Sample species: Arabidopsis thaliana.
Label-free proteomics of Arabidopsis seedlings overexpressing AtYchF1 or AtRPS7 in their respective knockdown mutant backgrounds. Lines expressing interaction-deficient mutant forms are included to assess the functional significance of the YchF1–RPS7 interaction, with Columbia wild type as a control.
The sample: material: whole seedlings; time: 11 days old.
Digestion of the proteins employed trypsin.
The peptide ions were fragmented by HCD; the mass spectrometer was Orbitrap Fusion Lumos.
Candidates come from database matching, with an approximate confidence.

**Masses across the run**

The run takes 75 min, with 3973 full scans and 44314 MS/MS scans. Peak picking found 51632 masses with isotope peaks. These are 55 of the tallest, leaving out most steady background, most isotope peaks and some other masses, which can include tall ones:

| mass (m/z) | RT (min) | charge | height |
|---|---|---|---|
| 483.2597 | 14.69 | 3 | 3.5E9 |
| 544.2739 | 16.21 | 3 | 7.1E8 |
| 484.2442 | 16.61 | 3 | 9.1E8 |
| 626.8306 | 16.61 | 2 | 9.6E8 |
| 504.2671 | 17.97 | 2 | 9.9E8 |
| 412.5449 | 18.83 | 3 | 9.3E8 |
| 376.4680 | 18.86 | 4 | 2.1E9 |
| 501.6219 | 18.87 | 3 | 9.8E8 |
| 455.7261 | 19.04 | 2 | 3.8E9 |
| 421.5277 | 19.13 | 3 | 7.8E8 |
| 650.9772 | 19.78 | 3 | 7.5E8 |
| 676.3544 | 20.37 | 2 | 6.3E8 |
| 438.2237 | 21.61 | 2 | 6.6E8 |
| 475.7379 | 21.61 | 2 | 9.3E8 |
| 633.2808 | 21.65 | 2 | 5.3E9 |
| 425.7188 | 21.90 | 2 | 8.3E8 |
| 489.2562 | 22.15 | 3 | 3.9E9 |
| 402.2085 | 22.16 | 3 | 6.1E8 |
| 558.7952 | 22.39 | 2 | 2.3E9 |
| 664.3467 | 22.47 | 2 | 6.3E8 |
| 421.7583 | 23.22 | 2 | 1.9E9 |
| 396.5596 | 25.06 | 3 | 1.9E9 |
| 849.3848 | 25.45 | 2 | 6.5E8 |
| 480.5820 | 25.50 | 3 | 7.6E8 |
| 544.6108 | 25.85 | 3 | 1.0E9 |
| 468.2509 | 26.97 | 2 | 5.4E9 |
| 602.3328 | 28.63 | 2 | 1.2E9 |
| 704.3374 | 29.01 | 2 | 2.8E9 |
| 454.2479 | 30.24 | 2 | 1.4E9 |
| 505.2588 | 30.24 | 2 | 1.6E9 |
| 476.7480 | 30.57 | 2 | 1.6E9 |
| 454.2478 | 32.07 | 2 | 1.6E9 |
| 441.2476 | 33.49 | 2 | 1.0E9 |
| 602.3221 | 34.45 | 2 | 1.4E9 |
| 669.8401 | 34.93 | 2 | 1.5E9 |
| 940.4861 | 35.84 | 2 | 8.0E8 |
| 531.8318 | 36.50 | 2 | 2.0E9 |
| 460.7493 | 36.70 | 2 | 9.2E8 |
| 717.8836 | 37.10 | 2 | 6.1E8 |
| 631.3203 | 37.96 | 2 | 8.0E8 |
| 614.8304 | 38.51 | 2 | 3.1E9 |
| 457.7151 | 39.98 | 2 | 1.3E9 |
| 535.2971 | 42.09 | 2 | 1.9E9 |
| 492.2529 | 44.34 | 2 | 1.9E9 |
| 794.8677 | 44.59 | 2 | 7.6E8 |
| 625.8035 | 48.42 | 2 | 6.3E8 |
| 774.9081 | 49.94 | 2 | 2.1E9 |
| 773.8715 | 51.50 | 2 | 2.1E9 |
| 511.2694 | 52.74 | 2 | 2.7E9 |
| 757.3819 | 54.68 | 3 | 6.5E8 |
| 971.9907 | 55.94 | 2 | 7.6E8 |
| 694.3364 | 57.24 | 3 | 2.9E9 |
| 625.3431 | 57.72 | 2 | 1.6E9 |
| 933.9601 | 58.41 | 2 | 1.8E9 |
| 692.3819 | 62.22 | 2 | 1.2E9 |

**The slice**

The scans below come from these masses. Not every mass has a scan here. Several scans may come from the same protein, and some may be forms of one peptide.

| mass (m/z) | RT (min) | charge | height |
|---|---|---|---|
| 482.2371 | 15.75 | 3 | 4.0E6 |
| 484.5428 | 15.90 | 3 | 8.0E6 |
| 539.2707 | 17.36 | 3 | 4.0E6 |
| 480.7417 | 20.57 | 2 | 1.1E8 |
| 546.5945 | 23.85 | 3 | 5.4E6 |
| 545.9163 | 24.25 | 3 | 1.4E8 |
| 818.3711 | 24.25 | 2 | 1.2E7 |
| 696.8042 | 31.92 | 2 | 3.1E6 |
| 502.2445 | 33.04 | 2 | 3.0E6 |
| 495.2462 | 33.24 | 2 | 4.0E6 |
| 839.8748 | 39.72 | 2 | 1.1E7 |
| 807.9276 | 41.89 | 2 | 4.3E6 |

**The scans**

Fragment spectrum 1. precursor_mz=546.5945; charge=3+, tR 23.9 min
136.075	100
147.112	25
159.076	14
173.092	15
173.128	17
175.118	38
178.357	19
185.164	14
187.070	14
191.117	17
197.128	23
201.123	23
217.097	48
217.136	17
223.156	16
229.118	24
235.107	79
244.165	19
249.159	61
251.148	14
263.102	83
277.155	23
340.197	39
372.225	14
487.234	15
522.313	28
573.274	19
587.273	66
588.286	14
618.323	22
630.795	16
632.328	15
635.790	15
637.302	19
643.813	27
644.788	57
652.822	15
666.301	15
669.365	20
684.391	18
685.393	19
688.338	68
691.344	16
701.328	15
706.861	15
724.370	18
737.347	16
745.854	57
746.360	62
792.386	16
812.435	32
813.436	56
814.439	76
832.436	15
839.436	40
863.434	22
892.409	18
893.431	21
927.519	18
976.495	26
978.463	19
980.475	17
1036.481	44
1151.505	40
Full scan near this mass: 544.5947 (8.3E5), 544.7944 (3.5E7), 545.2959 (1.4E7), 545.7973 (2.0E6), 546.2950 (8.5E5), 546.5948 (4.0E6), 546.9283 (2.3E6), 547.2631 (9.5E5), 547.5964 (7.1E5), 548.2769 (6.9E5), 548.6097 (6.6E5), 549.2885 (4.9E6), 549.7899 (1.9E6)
Fragment annotation: y3 +HIA (340.197), y9 (839.436), y10 +H (976.495), y13²⁺ +EQA (652.822), y14²⁺ +A (688.338), y15²⁺ +D (745.854), b2 +FD (263.102), y13-H2O²⁺ (643.813), a2 (235.107), y15²⁺ iso1 (746.360)
First choice: FDAEQAHGANSGIHIA
P(correct): 90%
Protein: L-ascorbate peroxidase 1, cytosolic (APX1, Q05431)

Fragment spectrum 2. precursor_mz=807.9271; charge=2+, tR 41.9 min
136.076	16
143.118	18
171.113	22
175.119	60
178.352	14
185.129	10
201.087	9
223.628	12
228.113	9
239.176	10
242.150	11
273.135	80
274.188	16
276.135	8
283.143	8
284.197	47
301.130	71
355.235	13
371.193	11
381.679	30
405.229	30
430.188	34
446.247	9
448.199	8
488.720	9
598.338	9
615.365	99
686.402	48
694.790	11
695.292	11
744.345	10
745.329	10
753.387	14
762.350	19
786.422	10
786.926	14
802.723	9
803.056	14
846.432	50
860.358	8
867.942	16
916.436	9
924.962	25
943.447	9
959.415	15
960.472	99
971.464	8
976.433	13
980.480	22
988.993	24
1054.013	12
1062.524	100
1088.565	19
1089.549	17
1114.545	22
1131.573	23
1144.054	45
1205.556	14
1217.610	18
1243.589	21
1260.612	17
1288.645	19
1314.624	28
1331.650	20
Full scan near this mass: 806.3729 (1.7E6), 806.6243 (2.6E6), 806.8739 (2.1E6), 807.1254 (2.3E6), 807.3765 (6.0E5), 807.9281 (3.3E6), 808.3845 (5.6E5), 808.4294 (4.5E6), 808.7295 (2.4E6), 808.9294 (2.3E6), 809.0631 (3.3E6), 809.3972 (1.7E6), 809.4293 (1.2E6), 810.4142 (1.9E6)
Fragment annotation: y1 +R (175.119), y2 +V (274.188), y3 +M (405.229), y5 +PI (615.365), y6 +A (686.402), y7 +C(+57.02) (846.432), y8 +N (960.472), y9 +K(+43.01) (1131.573), y10 +E (1260.612), y11 +A (1331.650), b2 +GL (171.113), b3 +I (284.197), b4 +A (355.235), y5-NH3 (598.338), y8-NH3 (943.447), y9-NH3 (1114.545), y10-NH3 (1243.589), y11-NH3 (1314.624), a2 (143.118), internal-IA (185.129), internal-AE (201.087)
First choice: GLIAEK(+43.01)NC(+57.02)APIMVR
P(correct): 90%
Protein: L-ascorbate peroxidase 1, cytosolic (APX1, Q05431)

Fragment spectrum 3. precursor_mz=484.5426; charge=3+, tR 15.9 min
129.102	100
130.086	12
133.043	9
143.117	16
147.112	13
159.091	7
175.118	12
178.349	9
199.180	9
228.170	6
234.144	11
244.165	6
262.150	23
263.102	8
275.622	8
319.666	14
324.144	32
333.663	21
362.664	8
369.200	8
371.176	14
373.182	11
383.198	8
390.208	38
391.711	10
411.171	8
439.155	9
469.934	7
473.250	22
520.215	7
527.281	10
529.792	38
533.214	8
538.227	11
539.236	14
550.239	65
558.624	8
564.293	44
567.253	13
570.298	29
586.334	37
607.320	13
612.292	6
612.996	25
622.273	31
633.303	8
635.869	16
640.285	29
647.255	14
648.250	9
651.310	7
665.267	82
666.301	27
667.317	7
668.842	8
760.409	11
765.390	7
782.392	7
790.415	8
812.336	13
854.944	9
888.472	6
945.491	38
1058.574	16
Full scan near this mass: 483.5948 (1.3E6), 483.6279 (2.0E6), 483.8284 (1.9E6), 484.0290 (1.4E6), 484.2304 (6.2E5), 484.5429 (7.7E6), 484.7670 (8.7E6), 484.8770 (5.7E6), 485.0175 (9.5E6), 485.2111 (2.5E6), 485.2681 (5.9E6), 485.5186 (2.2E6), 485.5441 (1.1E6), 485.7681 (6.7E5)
Fragment annotation: y1 +R (175.118), y2 +S (262.150), y3 +Q (390.208), y4 +C(+57.02) (550.239), y4²⁺ (275.622), y5 +D (665.267), y6 +F (812.336), b2 +WH (324.144), b3 +S (411.171), b5 +AG (539.236), b6 +T (640.285), y3-NH3 (373.182), y4-NH3 (533.214), y5-H2O (647.255), b6-H2O (622.273), a6 (612.292), imm C(cam) (133.043), imm W (159.091)
First choice: WHSAGTFDC(+57.02)QSR
P(correct): 99%
Protein: L-ascorbate peroxidase 1, cytosolic (APX1, Q05431)

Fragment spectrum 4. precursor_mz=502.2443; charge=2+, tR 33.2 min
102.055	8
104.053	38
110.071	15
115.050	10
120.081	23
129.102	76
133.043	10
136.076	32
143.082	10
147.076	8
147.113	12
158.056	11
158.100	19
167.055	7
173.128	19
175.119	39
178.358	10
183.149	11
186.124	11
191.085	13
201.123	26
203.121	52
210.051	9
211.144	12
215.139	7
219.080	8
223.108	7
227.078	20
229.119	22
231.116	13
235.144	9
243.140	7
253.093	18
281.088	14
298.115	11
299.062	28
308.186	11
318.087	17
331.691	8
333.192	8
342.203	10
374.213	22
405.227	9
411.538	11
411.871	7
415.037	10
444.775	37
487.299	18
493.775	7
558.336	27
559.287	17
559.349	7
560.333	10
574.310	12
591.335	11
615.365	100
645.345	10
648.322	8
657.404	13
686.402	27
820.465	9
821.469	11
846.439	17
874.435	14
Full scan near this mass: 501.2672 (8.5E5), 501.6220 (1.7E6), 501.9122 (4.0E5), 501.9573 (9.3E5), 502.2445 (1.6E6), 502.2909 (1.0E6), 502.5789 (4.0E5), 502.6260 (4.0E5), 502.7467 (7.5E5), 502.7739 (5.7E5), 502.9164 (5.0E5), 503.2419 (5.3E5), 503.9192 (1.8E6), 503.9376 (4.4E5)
Relative to scan 2, the neutral mass is about 611.37 Da lighter. Recurring here: scan 2's y1, y3, y5, y6 and y7.
Fragment annotation: y1 +R (175.119), y3 +MV (405.227), y5 +PI (615.365), y5²⁺ (308.186), y6 +A (686.402), y7 +C(+57.02) (846.439), b1 +(+43.01)-N (158.056), b2 +C(+57.02) (318.087), imm M (104.053), imm C(cam) (133.043)
First choice: (+43.01)-NC(+57.02)APIMVR
P(correct): 90%
Protein: L-ascorbate peroxidase 1, cytosolic (APX1, Q05431)

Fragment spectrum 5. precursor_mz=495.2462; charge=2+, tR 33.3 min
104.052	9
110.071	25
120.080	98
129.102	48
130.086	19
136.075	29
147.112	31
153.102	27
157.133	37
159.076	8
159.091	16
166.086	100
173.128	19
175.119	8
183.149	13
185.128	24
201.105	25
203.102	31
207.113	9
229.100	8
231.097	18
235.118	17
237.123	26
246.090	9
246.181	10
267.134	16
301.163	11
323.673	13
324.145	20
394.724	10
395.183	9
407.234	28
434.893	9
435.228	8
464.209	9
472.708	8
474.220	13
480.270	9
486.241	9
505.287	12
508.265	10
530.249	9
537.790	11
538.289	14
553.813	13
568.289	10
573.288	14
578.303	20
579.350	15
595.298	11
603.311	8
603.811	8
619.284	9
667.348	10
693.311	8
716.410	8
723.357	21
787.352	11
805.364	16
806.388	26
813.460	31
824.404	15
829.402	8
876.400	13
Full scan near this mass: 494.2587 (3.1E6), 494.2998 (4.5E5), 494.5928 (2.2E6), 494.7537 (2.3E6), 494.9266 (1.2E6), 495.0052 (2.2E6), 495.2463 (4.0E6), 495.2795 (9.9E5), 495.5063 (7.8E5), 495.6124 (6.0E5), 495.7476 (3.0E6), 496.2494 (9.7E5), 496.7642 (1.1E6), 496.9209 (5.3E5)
Fragment annotation: y1 +F (166.086), y2 +T (267.134), y6 (619.284), y7 +W (805.364), y8 +A (876.400), b2 +LA (185.128), b4 +WH (508.265), b5 +S (595.298), b7 +AG (723.357), b8 +T (824.404), y5-H2O (464.209), y7-H2O (787.352), b8-H2O (806.388), a2 (157.133), a4 (480.270), precursor-H2O²⁺ (486.241), internal-AWH (395.183), imm H (110.071), imm F (120.080), imm W (159.091)
First choice: LAWHSAGTF
P(correct): 99%
Protein: L-ascorbate peroxidase 1, cytosolic (APX1, Q05431) (or a close relative)

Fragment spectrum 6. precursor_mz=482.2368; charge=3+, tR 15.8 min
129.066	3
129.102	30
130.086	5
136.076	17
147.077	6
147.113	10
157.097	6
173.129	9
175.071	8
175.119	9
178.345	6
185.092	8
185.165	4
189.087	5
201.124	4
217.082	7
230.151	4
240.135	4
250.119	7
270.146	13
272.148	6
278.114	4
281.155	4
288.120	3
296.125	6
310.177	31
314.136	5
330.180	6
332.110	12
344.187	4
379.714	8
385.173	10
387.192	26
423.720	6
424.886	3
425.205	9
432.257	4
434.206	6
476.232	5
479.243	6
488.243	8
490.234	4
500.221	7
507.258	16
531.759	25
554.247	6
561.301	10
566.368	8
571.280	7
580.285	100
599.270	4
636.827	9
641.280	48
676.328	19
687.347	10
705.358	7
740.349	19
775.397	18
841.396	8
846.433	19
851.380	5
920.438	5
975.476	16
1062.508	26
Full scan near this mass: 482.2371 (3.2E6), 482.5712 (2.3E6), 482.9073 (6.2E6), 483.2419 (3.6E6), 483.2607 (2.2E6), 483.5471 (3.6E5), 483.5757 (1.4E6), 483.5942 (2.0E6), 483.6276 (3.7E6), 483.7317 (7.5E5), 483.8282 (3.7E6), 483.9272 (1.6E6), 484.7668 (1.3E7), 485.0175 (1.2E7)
Fragment annotation: y1 +K (147.113), y2 +Y (310.177), y3 +D (425.205), y4 +E (554.247), y5 +S (641.280), y6 +V (740.349), y7 +T (841.396), b2 +TK (230.151), b4 +NY (507.258), b6 +PT (705.358), y1-H2O (129.102), y1-NH3 (130.086), y2-NH3²⁺ (147.077), y8-H2O (920.438), y10-H2O²⁺ (599.270), b4-NH3 (490.234), b6-H2O (687.347), precursor-H2O³⁺ (476.232), internal-SED (332.110), imm Y (136.076)
First choice: TKNYPTVSEDYK
P(correct): 99%
Protein: L-ascorbate peroxidase 1, cytosolic (APX1, Q05431)

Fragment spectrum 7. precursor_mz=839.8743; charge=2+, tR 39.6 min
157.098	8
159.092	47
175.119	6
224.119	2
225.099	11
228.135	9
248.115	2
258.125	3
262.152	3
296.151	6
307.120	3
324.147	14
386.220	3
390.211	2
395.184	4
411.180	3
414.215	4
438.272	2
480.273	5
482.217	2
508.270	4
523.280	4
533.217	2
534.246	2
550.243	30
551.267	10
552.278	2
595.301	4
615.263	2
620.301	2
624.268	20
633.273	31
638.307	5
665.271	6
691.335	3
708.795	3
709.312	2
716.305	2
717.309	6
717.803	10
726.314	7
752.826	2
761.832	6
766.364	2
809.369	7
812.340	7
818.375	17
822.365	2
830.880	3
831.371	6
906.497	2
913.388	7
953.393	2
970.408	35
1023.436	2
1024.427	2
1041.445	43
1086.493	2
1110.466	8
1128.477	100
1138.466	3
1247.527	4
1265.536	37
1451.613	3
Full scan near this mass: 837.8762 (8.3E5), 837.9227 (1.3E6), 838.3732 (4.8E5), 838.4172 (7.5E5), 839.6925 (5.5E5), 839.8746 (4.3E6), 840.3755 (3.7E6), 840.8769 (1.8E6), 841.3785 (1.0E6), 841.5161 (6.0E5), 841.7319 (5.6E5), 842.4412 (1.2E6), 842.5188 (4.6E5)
Compared with scan 3, this peptide measures about 227.13 Da heavier. Recurring here: that scan's y1, y2, y3, y4, y5 and y6. Moved by the same mass: that scan's b3 to 638.307 (b5 here), b5 to 766.364 (b7 here).
Fragment annotation: y1 +R (175.119), y2 +S (262.152), y3 +Q (390.211), y4 +C(+57.02) (550.243), y5 +D (665.271), y6 +F (812.340), y7 +T (913.388), y8 +G (970.408), y9 +A (1041.445), y10 +S (1128.477), y11 +H (1265.536), y11²⁺ (633.273), y12 +W (1451.613), y12²⁺ (726.314), y13²⁺ +A (761.832), b1 +(+43.01)-L (157.098), b2 +A (228.135), b3 +W (414.215), b5 +HS (638.307), b7 +AG (766.364), b13²⁺ (752.826), y4-NH3 (533.217), y9-H2O (1023.436), y9-NH3 (1024.427), y10-H2O (1110.466), y11-H2O (1247.527), y11-H2O²⁺ (624.268), y12-H2O²⁺ (717.309), y12-NH3²⁺ (717.803), b5-H2O (620.301), b6-H2O (691.335), a3 (386.220), precursor-NH3²⁺ (831.371), internal-HS (225.099), internal-AW (258.125), internal-WH-CO (296.151), internal-WH (324.147), internal-AWH (395.184), internal-WHS (411.180), internal-AWHS (482.217), imm W (159.092)
First choice: (+43.01)-LAWHSAGTFDC(+57.02)QSR
P(correct): 90%
Protein: L-ascorbate peroxidase 1, cytosolic (APX1, Q05431)

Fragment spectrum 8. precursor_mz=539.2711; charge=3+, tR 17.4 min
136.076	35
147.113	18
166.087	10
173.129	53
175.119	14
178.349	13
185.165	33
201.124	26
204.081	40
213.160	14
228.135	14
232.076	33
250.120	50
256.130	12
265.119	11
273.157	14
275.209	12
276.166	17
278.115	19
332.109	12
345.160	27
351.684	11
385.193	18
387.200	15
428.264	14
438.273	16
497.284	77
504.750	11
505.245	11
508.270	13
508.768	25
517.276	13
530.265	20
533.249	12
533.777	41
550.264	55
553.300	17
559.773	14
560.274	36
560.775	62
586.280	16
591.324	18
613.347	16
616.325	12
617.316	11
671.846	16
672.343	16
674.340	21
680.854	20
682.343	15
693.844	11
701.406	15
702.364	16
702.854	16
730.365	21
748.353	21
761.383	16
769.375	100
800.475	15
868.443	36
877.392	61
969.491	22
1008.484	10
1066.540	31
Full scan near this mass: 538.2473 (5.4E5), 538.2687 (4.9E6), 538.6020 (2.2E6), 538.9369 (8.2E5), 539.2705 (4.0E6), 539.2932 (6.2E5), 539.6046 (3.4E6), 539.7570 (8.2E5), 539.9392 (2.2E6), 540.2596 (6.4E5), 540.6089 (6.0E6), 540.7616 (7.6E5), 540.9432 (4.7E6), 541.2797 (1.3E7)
Fragment annotation: y1 +K (147.113), y2 +K (275.209), y3 +Y (438.273), y4 +D (553.300), y5 +E (682.343), y6 +S (769.375), y6²⁺ (385.193), y7 +V (868.443), y8 +T (969.491), y9 +P (1066.540), y9²⁺ (533.777), b2 +(+43.01)-TK (273.157), b3 +N (387.200), b4 +Y (550.264), b2-NH3 (256.130), internal-SED (332.109), imm Y (136.076)
First choice: (+43.01)-TKNYPTVSEDYKK
P(correct): 85%
Protein: L-ascorbate peroxidase 1, cytosolic (APX1, Q05431)

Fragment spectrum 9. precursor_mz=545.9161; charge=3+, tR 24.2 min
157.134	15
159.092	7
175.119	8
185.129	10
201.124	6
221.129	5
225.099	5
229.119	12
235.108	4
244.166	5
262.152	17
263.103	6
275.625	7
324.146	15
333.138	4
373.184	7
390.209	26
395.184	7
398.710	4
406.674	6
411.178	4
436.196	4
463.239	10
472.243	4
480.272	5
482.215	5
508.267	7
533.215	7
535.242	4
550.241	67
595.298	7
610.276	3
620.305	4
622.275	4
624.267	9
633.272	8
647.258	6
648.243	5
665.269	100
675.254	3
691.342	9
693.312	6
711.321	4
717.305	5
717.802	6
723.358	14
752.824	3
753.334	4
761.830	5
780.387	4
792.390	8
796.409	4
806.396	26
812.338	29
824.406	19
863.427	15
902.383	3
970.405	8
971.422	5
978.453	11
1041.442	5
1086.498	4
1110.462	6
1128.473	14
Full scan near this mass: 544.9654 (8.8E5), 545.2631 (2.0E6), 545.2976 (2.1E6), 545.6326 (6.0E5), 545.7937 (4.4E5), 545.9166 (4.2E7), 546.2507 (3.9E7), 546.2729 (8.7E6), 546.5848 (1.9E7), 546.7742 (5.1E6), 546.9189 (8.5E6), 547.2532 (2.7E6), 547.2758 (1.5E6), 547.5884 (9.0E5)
Compared with scan 7, the neutral mass is about 43.01 Da lighter. Shared peaks include scan 7's y4, y5, y6, y8, y9, y10, y11²⁺ and y13²⁺. Moved by the same mass: that scan's b2 to 185.129, b5 to 595.298, b7 to 723.358.
Fragment annotation: y1 +R (175.119), y2 +S (262.152), y3 +Q (390.209), y4 +C(+57.02) (550.241), y4²⁺ (275.625), y5 +D (665.269), y5²⁺ (333.138), y6 +F (812.338), y6²⁺ (406.674), y8 +GT (970.405), y9 +A (1041.442), y10 +S (1128.473), y11²⁺ +H (633.272), y13²⁺ +AW (761.830), b2 +LA (185.129), b4 +WH (508.267), b5 +S (595.298), b7 +AG (723.358), b8 +T (824.406), b10 +FD (1086.498), y3-NH3 (373.184), y4-NH3 (533.215), y5-H2O (647.258), y5-NH3 (648.243), y10-H2O (1110.462), y11-H2O²⁺ (624.267), y12-H2O²⁺ (717.305), y12-NH3²⁺ (717.802), y13-H2O²⁺ (752.824), b8-H2O (806.396), a2 (157.134), a4 (480.272), a8 (796.409), internal-HS (225.099), internal-FD-CO (235.108), internal-FD (263.103), internal-WH (324.146), internal-AWH (395.184), internal-WHS (411.178), internal-AWHS (482.215), imm W (159.092)
First choice: LAWHSAGTFDC(+57.02)QSR
P(correct): 99%
Protein: L-ascorbate peroxidase 1, cytosolic (APX1, Q05431)
Apparently also in the isolation window: LDATANDFPK, charge 2, m/z 546.27; its peaks: b2 (229.119), y2 (244.166), b5 (472.243), y5 (620.305), y6 (691.342), y7 (792.390), y8 (863.427), y9 (978.453)

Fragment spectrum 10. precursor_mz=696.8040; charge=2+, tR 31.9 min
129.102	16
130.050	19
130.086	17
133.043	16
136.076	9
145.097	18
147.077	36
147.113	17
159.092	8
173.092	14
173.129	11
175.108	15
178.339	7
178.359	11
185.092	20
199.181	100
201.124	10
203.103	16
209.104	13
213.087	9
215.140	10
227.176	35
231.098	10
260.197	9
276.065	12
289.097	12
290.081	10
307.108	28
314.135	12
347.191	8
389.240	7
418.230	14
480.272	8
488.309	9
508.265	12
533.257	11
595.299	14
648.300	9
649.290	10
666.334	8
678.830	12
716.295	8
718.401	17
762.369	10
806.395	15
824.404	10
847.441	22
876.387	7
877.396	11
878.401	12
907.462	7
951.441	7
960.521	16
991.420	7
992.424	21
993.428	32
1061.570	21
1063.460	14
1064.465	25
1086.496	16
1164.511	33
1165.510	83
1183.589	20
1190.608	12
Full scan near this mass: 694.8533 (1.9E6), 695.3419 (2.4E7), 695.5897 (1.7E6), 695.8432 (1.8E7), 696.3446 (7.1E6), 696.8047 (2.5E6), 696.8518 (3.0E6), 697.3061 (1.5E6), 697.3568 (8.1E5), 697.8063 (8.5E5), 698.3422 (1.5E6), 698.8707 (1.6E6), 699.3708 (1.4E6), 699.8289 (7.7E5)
Compared with scan 9, the neutral mass is about 243.13 Da lighter. Shared peaks include scan 9's b4, b5, b8 and b10. Moved by the same mass: scan 9's y3 to 147.077 (y1 here), y4 to 307.108 (y2 here).
Fragment annotation: y1 +Q (147.077), y2 +C(+57.02) (307.108), b4 (508.265), b5 +S (595.299), b6 +A (666.334), b8 +GT (824.404), b10 +FD (1086.496), y1-NH3 (130.050), y2-H2O (289.097), y2-NH3 (290.081), b8-H2O (806.395), a4 (480.272), imm C(cam) (133.043), imm W (159.092)
First choice: LAWHSAGTFDC(+57.02)Q
P(correct): 99%
Protein: L-ascorbate peroxidase 1, cytosolic (APX1, Q05431)

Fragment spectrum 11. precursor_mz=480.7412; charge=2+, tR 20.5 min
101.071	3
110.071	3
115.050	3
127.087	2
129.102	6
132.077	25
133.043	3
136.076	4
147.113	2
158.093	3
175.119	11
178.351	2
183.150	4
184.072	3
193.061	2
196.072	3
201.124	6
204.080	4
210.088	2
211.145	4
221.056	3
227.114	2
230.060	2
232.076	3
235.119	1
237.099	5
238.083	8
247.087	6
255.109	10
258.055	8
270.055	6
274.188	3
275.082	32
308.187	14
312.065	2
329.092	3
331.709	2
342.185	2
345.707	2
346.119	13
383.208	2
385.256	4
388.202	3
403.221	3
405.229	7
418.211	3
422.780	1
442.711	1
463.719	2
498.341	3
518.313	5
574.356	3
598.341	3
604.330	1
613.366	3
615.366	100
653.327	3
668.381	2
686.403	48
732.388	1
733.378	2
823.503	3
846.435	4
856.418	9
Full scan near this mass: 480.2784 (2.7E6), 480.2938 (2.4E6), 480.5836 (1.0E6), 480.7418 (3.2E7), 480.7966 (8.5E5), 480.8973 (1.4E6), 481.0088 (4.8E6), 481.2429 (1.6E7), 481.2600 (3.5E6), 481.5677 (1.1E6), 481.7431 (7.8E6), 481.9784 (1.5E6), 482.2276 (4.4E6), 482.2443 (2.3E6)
Relative to scan 4, this peptide measures about 43.01 Da lighter. Shared peaks include scan 4's y1, y3, y5, y5²⁺, y6 and y7. Shifted by that mass: scan 4's b2 to 275.082.
Fragment annotation: y1 +R (175.119), y2 +V (274.188), y3 +M (405.229), y4 +I (518.313), y5 +P (615.366), y5²⁺ (308.187), y6 +A (686.403), y7 +C(+57.02) (846.435), b2 +NC(+57.02) (275.082), b3 +A (346.119), y1-NH3 (158.093), y3-NH3 (388.202), y5-NH3 (598.341), b2-NH3 (258.055), b3-NH3 (329.092), a2 (247.087), internal-PI-CO (183.150), internal-C(+57.02)A-CO (204.080), internal-PI (211.145), internal-C(+57.02)A (232.076), internal-PIM (342.185), imm C(cam) (133.043)
First choice: NC(+57.02)APIMVR
P(correct): 99%
Protein: L-ascorbate peroxidase 1, cytosolic (APX1, Q05431)

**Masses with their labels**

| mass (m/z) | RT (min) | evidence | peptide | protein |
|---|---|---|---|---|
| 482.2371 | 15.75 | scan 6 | TKNYPTVSEDYK | APX1 |
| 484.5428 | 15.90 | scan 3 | WHSAGTFDC(+57.02)QSR | APX1 |
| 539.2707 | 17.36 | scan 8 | (+43.01)-TKNYPTVSEDYKK | APX1 |
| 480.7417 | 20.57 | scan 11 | NC(+57.02)APIMVR | APX1 |
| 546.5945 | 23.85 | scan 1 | FDAEQAHGANSGIHIA | APX1 |
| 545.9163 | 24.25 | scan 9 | LAWHSAGTFDC(+57.02)QSR | APX1 |
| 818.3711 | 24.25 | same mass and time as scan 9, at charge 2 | LAWHSAGTFDC(+57.02)QSR | APX1 |
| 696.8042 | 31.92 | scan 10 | LAWHSAGTFDC(+57.02)Q | APX1 |
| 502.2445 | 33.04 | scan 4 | (+43.01)-NC(+57.02)APIMVR | APX1 |
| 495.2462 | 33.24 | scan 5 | LAWHSAGTF | APX1 (or a close relative) |
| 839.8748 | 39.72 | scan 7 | (+43.01)-LAWHSAGTFDC(+57.02)QSR | APX1 |
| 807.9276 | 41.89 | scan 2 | GLIAEK(+43.01)NC(+57.02)APIMVR | APX1 |

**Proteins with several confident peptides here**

- Scans 1, 2, 3, 4, 5, 6, 7, 8, 9, 10 and 11: 9 peptides of L-ascorbate peroxidase 1, cytosolic (APX1, Q05431). These scans cover residues 2-14, 25-52 and 62-77 of its 250 residues. 1 of the peptides could also come from a close relative.